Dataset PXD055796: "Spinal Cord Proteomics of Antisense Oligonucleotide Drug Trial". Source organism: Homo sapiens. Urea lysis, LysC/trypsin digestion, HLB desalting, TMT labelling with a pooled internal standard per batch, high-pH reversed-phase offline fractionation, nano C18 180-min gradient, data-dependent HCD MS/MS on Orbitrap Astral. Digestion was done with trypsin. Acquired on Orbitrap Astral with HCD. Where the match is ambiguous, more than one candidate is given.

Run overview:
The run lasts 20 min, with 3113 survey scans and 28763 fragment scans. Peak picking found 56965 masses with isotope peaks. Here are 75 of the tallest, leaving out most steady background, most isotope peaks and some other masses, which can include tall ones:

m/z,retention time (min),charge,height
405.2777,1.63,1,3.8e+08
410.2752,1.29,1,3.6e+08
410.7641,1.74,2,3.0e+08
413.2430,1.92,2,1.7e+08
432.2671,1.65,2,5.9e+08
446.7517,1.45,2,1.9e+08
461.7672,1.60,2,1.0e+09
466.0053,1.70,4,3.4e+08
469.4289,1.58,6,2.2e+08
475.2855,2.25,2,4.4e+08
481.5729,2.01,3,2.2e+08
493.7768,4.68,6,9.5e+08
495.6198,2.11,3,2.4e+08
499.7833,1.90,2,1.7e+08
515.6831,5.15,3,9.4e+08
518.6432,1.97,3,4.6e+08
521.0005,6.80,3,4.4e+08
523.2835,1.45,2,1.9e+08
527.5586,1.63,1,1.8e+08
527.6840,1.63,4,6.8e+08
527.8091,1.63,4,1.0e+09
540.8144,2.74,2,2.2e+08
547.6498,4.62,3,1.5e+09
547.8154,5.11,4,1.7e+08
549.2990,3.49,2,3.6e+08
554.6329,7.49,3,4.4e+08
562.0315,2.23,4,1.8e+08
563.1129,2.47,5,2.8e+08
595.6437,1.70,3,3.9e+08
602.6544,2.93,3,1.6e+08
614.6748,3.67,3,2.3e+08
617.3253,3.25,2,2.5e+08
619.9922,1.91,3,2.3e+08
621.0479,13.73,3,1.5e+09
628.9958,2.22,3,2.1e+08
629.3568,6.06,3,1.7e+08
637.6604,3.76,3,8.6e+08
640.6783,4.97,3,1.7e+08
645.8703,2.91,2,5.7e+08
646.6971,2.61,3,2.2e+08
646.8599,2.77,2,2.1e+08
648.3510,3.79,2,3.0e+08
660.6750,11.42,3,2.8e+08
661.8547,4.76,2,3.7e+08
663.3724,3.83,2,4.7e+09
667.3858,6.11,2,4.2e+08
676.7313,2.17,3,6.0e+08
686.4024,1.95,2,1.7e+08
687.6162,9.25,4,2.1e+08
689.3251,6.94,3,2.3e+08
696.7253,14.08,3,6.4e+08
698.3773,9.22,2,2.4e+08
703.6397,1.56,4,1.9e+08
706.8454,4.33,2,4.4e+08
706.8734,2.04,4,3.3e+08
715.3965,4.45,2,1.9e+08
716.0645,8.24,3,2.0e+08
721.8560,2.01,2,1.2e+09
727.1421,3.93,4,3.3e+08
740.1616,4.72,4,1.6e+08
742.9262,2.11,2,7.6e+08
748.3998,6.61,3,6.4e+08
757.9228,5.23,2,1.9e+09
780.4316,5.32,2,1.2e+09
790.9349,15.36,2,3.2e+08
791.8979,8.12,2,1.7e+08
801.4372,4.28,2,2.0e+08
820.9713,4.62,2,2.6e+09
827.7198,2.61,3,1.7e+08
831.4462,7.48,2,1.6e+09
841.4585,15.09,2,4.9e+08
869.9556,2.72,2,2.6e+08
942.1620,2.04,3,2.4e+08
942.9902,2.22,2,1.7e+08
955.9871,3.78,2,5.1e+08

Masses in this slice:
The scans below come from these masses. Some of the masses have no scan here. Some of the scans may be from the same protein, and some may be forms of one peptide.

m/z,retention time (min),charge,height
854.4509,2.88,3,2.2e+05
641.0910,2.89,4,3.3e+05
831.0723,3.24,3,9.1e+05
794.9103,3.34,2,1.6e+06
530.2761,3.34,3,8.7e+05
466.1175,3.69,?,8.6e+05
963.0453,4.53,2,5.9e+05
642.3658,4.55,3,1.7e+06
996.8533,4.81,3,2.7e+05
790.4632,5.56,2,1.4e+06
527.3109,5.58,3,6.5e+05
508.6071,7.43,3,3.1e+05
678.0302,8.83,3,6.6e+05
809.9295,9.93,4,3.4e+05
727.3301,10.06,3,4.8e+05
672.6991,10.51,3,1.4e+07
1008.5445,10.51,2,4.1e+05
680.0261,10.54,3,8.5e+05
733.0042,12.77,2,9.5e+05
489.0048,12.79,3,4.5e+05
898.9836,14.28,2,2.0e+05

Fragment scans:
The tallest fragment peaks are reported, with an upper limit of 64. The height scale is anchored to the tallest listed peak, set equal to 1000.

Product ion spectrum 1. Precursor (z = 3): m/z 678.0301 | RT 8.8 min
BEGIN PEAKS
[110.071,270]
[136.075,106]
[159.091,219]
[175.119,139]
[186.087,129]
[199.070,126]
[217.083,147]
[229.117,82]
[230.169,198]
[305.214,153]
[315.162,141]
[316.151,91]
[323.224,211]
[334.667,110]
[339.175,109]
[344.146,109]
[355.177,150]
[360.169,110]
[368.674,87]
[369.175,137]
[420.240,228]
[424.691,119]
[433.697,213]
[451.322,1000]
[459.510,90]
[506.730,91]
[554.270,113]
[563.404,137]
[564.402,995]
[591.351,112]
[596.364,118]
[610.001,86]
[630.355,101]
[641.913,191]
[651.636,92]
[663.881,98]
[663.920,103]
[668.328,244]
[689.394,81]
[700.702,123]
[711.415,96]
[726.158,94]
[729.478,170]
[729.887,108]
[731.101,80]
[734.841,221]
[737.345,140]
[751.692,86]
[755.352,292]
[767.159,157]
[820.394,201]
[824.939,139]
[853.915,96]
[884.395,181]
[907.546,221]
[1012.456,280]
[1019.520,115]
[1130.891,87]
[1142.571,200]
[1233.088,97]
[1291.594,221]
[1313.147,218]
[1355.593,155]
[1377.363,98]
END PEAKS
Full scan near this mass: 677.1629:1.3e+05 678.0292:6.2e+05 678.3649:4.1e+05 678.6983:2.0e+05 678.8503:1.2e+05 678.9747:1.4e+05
Proposed peptide: (+304.21)-DM(+15.99)TSEQLDDILK(+304.21)
Probability: 99%
Annotated peaks: whole tag = 305.214, int LDD = 344.146, b1 = 420.240, y1 = 451.322, y2 = 564.402, y8-H2O²⁺ = 630.355, b3 = 668.328, b4-H2O = 737.345, b4 = 755.352, b5-CH4SO = 820.394, b5 = 884.395, y5 = 907.546, b6 = 1012.456, b9-CH4SO = 1291.594, b9 = 1355.593

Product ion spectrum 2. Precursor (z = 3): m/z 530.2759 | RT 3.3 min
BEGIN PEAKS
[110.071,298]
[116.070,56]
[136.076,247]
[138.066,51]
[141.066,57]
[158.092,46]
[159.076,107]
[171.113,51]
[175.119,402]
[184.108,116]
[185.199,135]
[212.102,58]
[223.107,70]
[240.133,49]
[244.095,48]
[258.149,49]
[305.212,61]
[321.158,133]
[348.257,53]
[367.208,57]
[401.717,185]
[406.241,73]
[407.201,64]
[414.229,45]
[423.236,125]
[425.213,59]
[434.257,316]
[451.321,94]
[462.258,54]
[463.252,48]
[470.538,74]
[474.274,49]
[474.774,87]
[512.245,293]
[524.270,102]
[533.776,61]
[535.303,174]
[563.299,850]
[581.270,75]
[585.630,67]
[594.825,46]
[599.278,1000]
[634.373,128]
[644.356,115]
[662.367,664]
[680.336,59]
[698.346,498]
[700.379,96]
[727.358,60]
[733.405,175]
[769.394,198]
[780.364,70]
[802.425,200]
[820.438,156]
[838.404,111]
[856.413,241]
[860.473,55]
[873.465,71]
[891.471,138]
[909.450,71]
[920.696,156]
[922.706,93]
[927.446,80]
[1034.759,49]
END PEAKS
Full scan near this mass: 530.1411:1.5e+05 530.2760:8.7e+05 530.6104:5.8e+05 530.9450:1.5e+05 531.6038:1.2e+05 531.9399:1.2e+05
Proposed peptide: (+304.21)-EEVASAVSSSYR
Probability: 99%
Annotated peaks: imm Y = 136.076, int AS-H2O = 141.066, y1-NH3 = 158.092, int AS = 159.076, int VA = 171.113, y1 = 175.119, whole tag = 305.212, y2-NH3 = 321.158, y3-H2O = 407.201, y3 = 425.213, b1 = 434.257, y4 = 512.245, p-H2O³⁺ = 524.270, a2 = 535.303, b2 = 563.299, y5-H2O = 581.270, y5 = 599.278, a3 = 634.373, b3-H2O = 644.356, b3 = 662.367, y6-H2O = 680.336, y6 = 698.346, b4 = 733.405, y7 = 769.394, b5-H2O = 802.425, b5 = 820.438, y8-H2O = 838.404, y8 = 856.413, b6-H2O = 873.465, b6 = 891.471, y9-H2O = 909.450, y9 = 927.446

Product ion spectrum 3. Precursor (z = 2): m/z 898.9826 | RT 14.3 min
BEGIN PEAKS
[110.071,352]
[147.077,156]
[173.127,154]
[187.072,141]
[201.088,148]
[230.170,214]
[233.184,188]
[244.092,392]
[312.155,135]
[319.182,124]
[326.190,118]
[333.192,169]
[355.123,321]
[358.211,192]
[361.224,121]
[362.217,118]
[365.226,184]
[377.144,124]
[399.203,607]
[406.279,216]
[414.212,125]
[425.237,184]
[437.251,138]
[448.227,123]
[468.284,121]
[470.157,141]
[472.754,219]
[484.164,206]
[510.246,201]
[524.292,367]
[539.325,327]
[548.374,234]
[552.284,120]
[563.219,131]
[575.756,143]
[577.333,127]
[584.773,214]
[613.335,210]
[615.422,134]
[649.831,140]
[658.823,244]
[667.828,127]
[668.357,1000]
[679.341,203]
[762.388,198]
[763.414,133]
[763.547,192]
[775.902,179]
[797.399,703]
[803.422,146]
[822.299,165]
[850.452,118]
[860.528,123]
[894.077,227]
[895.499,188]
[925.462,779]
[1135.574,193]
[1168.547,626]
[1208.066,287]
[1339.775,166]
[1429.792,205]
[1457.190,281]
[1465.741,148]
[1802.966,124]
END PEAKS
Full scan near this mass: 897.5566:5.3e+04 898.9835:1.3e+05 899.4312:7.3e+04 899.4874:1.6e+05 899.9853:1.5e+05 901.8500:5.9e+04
Proposed peptide: (+304.21)-YAEEQQDLALLSI
Probability: 99%
Annotated peaks: b1 = 468.284, b2 = 539.325, b3 = 668.357, b4 = 797.399, b5 = 925.462, b7 = 1168.547, b10 = 1465.741

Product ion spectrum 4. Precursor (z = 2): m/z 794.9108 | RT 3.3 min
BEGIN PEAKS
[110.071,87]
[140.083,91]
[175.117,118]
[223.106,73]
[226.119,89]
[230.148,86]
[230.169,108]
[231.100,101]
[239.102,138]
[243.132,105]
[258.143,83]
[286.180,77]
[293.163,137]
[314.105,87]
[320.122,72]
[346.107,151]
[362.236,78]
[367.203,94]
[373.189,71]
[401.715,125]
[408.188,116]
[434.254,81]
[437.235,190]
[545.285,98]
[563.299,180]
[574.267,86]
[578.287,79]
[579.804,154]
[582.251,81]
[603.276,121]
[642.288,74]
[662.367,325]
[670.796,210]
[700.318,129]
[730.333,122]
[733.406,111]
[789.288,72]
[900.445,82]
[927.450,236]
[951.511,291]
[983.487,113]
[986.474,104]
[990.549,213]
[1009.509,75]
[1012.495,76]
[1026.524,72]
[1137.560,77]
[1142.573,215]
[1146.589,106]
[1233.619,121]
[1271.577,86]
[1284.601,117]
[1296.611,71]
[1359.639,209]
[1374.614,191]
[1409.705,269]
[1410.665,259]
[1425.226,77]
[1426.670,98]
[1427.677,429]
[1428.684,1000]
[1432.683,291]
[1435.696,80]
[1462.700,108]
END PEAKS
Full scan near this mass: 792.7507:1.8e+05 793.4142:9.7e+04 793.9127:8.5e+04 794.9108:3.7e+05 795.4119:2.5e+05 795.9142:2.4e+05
The same neutral mass as scan 2, in a different charge state and at about the same time. Recurring here: scan 2's b1, b2, b3, b4, y1 and y9.
Proposed peptide: (+304.21)-EEVASAVSSSYR
Probability: 99%
Annotated peaks: y1 = 175.117, int VAS = 258.143, y3-NH3 = 408.188, b1 = 434.254, b2-H2O = 545.285, b2 = 563.299, y11²⁺ = 578.287, y5-NH3 = 582.251, b3 = 662.367, b4 = 733.406, y9 = 927.450, b7 = 990.549, y10-NH3 = 1009.509, y10 = 1026.524, y11-H2O = 1137.560, b9-H2O = 1146.589, b10-H2O = 1233.619

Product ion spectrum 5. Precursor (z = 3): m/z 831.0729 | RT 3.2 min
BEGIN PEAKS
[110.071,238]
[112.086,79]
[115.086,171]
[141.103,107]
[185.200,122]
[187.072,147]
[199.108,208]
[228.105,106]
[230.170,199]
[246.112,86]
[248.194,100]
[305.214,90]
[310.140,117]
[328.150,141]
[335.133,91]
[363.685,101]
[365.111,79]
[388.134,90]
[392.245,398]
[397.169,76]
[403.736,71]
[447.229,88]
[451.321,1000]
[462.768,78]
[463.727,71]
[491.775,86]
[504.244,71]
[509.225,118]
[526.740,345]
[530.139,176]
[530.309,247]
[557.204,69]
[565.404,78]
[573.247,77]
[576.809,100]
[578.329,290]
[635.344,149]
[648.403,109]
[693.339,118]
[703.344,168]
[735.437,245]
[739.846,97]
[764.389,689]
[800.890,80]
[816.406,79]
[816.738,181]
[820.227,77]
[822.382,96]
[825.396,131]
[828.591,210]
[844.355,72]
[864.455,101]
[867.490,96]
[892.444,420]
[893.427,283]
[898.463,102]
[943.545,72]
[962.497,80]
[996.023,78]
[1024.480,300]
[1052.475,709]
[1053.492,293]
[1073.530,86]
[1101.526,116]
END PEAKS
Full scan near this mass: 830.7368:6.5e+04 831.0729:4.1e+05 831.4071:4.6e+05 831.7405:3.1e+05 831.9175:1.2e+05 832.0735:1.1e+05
Proposed peptide: (+304.21)-SWGEQC(+57.02)PETSGTDSGR(+0.98)K(+304.21)
Probability: 90%
Annotated peaks: whole tag = 305.214, int PET-H2O = 310.140, int PET = 328.150, b1 = 392.245, y1 = 451.321, int PETSGT = 573.247, b2 = 578.329, b3 = 635.344, y3-NH3 = 648.403, y4-NH3 = 735.437, b4 = 764.389, p-NH3³⁺ = 825.396, a5 = 864.455, y5 = 867.490, b5 = 892.444, a6 = 1024.480, b6 = 1052.475

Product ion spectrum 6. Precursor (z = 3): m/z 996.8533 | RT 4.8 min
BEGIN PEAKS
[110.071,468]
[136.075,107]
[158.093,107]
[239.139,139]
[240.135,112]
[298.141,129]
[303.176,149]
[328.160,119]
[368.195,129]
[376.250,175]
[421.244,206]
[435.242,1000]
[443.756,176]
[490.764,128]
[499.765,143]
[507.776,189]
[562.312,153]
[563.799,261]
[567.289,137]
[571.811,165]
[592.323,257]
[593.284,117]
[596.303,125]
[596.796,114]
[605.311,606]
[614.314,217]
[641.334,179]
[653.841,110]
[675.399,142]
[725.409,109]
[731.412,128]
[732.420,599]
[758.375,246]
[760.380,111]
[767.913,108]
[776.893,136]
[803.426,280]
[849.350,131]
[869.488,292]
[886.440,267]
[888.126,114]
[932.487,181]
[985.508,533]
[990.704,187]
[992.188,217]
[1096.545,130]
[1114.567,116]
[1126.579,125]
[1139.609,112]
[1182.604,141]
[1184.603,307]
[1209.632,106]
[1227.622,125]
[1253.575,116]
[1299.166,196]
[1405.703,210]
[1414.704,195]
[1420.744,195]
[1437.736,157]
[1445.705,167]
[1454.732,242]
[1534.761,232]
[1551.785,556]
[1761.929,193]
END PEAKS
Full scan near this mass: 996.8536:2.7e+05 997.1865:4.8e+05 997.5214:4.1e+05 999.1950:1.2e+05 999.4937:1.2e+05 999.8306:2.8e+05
Proposed peptide: (+304.21)-AEGLGHEQTPLPAAQAQVQATGPEAGR
Probability: 99%
Annotated peaks: imm H = 110.071, y1-NH3 = 158.093, int PAA = 240.135, int PEA = 298.141, y3 = 303.176, int QAQ = 328.160, int PAAQ = 368.195, b1 = 376.250, b6²⁺ = 435.242, b7-H2O²⁺ = 490.764, b7²⁺ = 499.765, b3 = 562.312, b8²⁺ = 563.799, int PAAQAQ = 567.289, b9-H2O²⁺ = 605.311, b9²⁺ = 614.314, b10-H2O²⁺ = 653.841, b4 = 675.399, b5 = 732.420, y8 = 758.375, b12²⁺ = 767.913, b13²⁺ = 803.426, b6 = 869.488, y9 = 886.440, y10 = 985.508, y11-NH3 = 1096.545, b8 = 1126.579, y12 = 1184.603, b9-H2O = 1209.632, b9 = 1227.622, b11-NH3 = 1420.744, y15 = 1454.732, y16-NH3 = 1534.761, y16 = 1551.785, y18 = 1761.929

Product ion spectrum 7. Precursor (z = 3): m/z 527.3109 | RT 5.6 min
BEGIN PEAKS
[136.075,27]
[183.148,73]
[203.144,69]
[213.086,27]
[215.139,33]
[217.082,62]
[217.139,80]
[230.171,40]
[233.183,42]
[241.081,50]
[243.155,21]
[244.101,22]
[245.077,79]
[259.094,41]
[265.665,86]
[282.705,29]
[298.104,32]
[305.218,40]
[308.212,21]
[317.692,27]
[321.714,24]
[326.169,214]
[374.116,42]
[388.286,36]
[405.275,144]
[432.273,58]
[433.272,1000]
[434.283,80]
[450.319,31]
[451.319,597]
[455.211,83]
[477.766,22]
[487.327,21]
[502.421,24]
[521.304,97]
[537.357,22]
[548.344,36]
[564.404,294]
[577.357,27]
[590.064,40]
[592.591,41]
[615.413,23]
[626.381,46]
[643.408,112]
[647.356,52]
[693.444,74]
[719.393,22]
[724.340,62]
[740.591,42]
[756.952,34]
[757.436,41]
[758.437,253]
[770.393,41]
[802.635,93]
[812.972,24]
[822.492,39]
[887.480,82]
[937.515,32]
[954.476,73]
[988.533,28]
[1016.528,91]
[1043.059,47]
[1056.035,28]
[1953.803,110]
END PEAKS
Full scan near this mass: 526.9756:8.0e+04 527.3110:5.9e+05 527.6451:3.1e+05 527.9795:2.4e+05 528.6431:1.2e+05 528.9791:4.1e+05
Proposed peptide: (+304.21)-QPLDEELK(+304.21)
Probability: 99%
Annotated peaks: int DE-CO = 217.082, int EE-H2O = 241.081, int DE = 245.077, int EE = 259.094, y2²⁺ = 282.705, int PLD = 326.169, int DEE = 374.116, a1 = 405.275, b1 = 433.272, y1 = 451.319, int PLDE = 455.211, p-H2O³⁺ = 521.304, y2 = 564.404, a3 = 615.413, b3-NH3 = 626.381, b3 = 643.408, y3 = 693.444, b4 = 758.437, y4 = 822.492, b5 = 887.480, y5 = 937.515, a6 = 988.533, b6 = 1016.528

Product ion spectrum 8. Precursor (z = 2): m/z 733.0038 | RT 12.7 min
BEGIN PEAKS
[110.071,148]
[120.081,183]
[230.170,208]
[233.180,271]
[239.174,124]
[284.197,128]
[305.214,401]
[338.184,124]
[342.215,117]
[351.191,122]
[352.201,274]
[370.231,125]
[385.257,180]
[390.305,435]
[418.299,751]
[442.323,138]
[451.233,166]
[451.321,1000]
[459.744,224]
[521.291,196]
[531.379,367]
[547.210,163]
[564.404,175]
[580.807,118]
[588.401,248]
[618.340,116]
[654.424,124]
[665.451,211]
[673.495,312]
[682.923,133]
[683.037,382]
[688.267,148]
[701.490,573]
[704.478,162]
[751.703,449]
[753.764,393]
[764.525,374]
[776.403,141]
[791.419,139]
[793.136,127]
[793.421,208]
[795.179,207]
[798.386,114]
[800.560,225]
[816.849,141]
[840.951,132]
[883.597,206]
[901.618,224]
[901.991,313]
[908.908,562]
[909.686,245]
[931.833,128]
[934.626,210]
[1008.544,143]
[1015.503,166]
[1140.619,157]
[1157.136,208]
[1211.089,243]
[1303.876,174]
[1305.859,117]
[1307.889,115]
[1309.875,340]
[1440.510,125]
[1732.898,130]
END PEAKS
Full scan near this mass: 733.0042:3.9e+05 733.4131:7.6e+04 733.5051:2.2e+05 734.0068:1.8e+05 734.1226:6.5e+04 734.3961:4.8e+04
Proposed peptide: (+304.21)-LIGIVTLK(+304.21)
Probability: 99%
Annotated peaks: int IGI = 284.197, whole tag = 305.214, a1 = 390.305, b1 = 418.299, y1 = 451.321, b2 = 531.379, y2 = 564.404, b3 = 588.401, y3 = 665.451, a4 = 673.495, b4 = 701.490, y4 = 764.525, b5 = 800.560, b6-H2O = 883.597, b6 = 901.618, y6 = 934.626

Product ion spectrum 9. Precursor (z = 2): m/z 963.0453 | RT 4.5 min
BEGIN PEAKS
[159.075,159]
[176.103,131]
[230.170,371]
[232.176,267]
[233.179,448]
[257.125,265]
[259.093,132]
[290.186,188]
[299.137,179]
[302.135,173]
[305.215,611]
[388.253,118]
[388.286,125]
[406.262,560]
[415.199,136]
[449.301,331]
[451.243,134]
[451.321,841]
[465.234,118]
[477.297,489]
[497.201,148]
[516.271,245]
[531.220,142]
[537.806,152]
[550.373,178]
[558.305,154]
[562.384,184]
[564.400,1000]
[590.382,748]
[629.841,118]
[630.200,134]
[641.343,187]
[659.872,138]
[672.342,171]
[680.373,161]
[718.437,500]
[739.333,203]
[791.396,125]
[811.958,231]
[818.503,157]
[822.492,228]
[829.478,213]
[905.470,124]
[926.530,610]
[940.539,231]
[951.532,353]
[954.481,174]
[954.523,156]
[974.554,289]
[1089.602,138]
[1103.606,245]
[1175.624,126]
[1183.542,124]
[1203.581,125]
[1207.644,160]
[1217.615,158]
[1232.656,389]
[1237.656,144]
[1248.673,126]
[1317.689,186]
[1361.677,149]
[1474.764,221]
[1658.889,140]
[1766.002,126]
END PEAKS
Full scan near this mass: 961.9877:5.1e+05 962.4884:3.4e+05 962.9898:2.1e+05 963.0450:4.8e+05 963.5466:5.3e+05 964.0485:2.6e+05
Proposed peptide: (+304.21)-TALQQQEEEIK(+304.21)
Probability: 99%
Annotated peaks: int QQ = 257.125, int EE = 259.093, whole tag = 305.215, b1 = 406.262, a2 = 449.301, y1 = 451.321, b2 = 477.297, a3 = 562.384, y2 = 564.400, b3 = 590.382, b4 = 718.437, y4 = 822.492, b5-NH3 = 829.478, y5 = 951.532, p-NH3²⁺ = 954.523, b6 = 974.554, b7 = 1103.606, y7 = 1207.644, b8 = 1232.656, y8-H2O = 1317.689, b9 = 1361.677, b10 = 1474.764

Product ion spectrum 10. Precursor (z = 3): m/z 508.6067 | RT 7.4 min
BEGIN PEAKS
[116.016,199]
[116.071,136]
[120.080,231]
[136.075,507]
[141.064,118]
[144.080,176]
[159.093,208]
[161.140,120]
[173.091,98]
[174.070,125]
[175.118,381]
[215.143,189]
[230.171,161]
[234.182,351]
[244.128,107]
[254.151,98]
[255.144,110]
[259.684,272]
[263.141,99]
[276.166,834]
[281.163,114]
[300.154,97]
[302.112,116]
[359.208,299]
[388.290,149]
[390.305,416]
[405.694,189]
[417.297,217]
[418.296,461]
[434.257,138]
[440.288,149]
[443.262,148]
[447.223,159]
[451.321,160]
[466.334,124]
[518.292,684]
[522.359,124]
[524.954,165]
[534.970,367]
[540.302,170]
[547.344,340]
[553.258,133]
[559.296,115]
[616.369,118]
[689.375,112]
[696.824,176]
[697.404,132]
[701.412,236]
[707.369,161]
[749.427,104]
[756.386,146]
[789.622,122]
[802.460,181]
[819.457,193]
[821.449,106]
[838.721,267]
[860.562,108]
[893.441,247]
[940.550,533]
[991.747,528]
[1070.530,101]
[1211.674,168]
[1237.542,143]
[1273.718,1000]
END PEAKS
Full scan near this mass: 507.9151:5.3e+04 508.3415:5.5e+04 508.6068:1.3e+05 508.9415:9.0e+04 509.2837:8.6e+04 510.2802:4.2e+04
Proposed peptide: (+304.21)-LEC(+57.02)ADLLETR
Probability: 99%
Annotated peaks: y1 = 175.118, y2 = 276.166, int ADL = 300.154, a1 = 390.305, b1 = 418.296, y4 = 518.292, b2 = 547.344, b3 = 707.369, b5 = 893.441

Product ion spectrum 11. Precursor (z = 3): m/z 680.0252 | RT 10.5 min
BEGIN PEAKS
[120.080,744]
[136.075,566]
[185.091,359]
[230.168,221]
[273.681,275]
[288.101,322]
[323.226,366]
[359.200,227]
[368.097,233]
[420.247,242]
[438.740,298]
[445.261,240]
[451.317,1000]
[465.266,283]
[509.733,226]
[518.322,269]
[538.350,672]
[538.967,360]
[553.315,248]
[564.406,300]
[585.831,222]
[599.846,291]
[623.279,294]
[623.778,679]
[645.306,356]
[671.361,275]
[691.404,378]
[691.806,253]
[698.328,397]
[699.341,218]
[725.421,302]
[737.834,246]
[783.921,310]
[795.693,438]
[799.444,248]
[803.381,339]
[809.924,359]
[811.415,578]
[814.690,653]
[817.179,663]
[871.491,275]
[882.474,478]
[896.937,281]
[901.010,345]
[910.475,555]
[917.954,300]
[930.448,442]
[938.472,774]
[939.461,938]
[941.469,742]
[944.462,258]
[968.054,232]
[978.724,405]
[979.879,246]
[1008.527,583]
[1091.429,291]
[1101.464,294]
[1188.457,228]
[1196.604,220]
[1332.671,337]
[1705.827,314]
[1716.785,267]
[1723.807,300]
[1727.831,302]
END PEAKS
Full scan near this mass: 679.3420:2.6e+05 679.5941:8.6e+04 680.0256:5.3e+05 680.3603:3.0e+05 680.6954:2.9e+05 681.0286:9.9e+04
Proposed peptide: no peptide assigned

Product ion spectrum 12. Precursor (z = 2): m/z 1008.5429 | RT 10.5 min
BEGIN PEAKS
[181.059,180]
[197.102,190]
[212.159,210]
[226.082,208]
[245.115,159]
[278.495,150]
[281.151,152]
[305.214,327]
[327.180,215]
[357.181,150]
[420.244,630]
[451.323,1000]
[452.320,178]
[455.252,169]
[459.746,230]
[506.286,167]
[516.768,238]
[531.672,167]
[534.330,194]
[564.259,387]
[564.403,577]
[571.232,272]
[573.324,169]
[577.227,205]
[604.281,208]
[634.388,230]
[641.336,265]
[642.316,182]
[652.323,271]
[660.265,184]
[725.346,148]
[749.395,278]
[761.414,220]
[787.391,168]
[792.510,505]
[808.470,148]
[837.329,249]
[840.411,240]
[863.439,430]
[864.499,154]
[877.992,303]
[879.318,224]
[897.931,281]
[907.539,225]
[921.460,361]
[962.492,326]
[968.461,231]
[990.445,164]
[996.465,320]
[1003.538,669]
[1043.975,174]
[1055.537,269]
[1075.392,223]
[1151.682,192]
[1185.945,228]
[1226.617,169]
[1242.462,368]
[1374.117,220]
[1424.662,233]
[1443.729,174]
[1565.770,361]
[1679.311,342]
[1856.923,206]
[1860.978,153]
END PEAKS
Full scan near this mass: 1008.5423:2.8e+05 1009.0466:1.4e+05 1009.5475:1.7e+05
Relative to scan 1, this peptide measures about 16.00 Da lighter. Shared peaks include scan 1's b1, y1, y2 and y5. Shifted by that mass: that scan's b3 to 652.323, b6 to 996.465.
Proposed peptide: (+304.21)-DMTSEQLDDILK(+304.21)
Probability: 99%
Annotated peaks: whole tag = 305.214, b1 = 420.244, y1 = 451.323, y2 = 564.403, b3 = 652.323, y4 = 792.510, y5 = 907.539, b6 = 996.465, b11 = 1565.770

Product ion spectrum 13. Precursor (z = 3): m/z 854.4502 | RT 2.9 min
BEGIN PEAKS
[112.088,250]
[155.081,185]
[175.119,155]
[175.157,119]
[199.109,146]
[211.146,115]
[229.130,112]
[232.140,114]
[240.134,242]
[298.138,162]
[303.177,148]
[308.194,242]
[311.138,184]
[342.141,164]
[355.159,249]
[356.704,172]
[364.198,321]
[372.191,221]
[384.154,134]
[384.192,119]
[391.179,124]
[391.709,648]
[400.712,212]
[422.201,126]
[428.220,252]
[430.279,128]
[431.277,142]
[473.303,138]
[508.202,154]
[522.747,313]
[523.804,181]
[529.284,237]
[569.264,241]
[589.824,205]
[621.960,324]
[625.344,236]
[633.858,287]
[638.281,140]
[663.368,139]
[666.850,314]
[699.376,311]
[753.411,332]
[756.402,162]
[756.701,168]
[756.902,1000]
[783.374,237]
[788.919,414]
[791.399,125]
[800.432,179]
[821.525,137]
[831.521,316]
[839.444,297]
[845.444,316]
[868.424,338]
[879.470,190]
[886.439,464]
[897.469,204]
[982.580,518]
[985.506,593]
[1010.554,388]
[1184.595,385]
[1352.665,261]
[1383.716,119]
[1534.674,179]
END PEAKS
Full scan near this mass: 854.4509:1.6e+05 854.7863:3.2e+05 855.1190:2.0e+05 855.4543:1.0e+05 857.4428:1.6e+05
Against scan 6, the neutral mass is about 427.21 Da lighter. The peaks in common include scan 6's y3, y9, y10 and y12. Shifted by that mass, divided by the ion's charge: scan 6's b8 to 699.376 (b3 here), b9²⁺ to 400.712 (b4²⁺ here), b13²⁺ to 589.824 (b8²⁺ here).
Proposed peptide: (+304.21)-HEQTPLPAAQAQVQATGPEAGR
Probability: 99%
Annotated peaks: imm R-NH3 = 112.088, y1 = 175.119, y2 = 232.140, int PAA = 240.134, int PEA = 298.138, y3 = 303.177, int PLP = 308.194, int GPEA = 355.159, b4-H2O²⁺ = 391.709, b4²⁺ = 400.712, y6-NH3 = 569.264, b8²⁺ = 589.824, b9²⁺ = 625.344, b3 = 699.376, b12²⁺ = 788.919, b4 = 800.432, y9-H2O = 868.424, b5-H2O = 879.470, y9 = 886.439, b5 = 897.469, y10 = 985.506, b6 = 1010.554, y12 = 1184.595, y14 = 1383.716

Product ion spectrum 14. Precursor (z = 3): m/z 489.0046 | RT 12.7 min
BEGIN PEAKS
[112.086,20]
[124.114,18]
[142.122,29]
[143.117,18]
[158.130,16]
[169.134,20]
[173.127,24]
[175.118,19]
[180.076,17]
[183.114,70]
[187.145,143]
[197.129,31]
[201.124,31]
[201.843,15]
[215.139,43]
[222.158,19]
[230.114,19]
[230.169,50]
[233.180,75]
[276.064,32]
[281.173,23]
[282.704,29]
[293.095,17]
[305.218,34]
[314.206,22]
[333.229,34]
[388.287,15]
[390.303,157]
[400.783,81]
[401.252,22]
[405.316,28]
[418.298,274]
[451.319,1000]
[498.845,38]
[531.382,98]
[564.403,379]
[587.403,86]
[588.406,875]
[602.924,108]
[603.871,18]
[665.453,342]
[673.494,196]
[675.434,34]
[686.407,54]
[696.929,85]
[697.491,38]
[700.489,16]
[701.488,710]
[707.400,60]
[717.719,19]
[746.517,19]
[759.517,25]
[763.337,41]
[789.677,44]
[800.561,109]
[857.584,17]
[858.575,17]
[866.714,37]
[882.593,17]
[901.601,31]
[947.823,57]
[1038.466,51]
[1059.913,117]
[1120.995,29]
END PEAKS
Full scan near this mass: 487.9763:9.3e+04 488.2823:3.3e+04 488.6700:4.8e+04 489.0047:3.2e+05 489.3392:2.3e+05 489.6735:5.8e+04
Same neutral mass as scan 8, at another charge and at about the same time. Recurring here: that scan's b2, b3, b4, b5, b6, y1, y2 and y3.
Proposed peptide: (+304.21)-LIGIVTLK(+304.21)
Probability: 99%
Annotated peaks: int VT-CO = 173.127, int VT-H2O = 183.114, int TL-CO = 187.145, int TL-H2O = 197.129, int VT = 201.124, int TL = 215.139, y2²⁺ = 282.704, int IVT = 314.206, y3²⁺ = 333.229, a1 = 390.303, b1 = 418.298, y1 = 451.319, b2 = 531.382, y2 = 564.403, b3 = 588.406, y3 = 665.453, a4 = 673.494, b4 = 701.488, y4-H2O = 746.517, b5 = 800.561, b6 = 901.601

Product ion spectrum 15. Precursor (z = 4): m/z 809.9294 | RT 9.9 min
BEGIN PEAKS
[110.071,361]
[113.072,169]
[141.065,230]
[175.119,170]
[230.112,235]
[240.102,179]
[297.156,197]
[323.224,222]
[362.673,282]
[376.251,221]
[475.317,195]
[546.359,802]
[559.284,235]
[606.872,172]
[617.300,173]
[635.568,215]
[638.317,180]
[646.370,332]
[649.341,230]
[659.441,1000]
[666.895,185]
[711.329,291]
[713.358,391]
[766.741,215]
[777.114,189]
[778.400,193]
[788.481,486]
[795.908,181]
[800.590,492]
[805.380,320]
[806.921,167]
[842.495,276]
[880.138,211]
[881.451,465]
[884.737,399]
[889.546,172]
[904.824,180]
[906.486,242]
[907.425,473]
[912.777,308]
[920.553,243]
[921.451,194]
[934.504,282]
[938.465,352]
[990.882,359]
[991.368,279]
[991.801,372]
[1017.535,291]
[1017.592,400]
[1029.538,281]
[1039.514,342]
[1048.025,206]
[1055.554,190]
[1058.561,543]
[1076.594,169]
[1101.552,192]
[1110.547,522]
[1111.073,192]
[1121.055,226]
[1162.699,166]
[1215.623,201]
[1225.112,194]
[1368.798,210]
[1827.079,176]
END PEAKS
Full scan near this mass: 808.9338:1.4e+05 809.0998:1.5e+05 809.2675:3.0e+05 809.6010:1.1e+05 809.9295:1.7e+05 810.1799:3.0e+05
Proposed peptide: (+304.21)-AVAIETQPAQ(+0.98)GELDAVARATGPAPGPTGER via the M+1 peak
Probability: 55%
Other possibilities: (+304.21)-AVAIETQPAQGELDAVARATGPAPGPTGER via the M+2 peak - 35%
A deamidated peptide is hard to tell from a heavier isotope of the unmodified one.
Annotated peaks, assuming the first: y1 = 175.119, int ATG = 230.112, int QPA = 297.156, b1 = 376.251, b2 = 475.317, b3 = 546.359, y5 = 559.284, b4 = 659.441, y7 = 713.358, b5 = 788.481, y9 = 881.451, b6 = 889.546, y10-NH3 = 921.451, y10 = 938.465, b7 = 1017.592, y11 = 1039.514, y23-NH3²⁺ = 1101.552, y12 = 1110.547, y25-H2O²⁺ = 1215.623

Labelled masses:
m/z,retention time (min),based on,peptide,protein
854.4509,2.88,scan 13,(+304.21)-HEQTPLPAAQAQVQATGPEAGR,MAP6
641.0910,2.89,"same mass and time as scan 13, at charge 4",(+304.21)-HEQTPLPAAQAQVQATGPEAGR,MAP6
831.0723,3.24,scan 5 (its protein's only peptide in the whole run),(+304.21)-SWGEQC(+57.02)PETSGTDSGR(+0.98)K(+304.21),ITPKB (rests on one peptide)
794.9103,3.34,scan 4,(+304.21)-EEVASAVSSSYR,MAP6
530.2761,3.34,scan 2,(+304.21)-EEVASAVSSSYR,MAP6
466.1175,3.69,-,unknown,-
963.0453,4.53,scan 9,(+304.21)-TALQQQEEEIK(+304.21),KANK4
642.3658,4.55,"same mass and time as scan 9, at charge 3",(+304.21)-TALQQQEEEIK(+304.21),KANK4
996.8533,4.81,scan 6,(+304.21)-AEGLGHEQTPLPAAQAQVQATGPEAGR,MAP6
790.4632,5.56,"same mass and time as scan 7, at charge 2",(+304.21)-QPLDEELK(+304.21),ATP1A1
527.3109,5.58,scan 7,(+304.21)-QPLDEELK(+304.21),ATP1A1
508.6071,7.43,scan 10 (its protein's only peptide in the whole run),(+304.21)-LEC(+57.02)ADLLETR,DARS2 (rests on one peptide)
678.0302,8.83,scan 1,(+304.21)-DM(+15.99)TSEQLDDILK(+304.21),ATP1A1
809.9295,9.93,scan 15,(+304.21)-AVAIETQPAQ(+0.98)GELDAVARATGPAPGPTGER via the M+1 peak (uncertain),MAP6
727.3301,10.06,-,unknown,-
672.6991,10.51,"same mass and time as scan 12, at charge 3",(+304.21)-DMTSEQLDDILK(+304.21),ATP1A1
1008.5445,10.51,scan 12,(+304.21)-DMTSEQLDDILK(+304.21),ATP1A1
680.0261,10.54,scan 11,unknown,-
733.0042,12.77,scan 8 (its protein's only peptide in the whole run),(+304.21)-LIGIVTLK(+304.21),CLCN2 (rests on one peptide)
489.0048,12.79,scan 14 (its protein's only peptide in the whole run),(+304.21)-LIGIVTLK(+304.21),CLCN2 (rests on one peptide)
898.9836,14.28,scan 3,(+304.21)-YAEEQQDLALLSI,AP3B1 (or a close relative)

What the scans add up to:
- Scans 1, 7 and 12: 2 peptides of Sodium/potassium-transporting ATPase subunit alpha-1 (ATP1A1, P05023). These scans cover residues 528-535 and 672-683 of its 1023 residues.
- Scans 2, 4, 6, 13 and 15: 4 peptides of Microtubule-associated protein 6 (MAP6, Q96JE9). These scans cover residues 64-93, 251-277 and 291-302 of its 813 residues.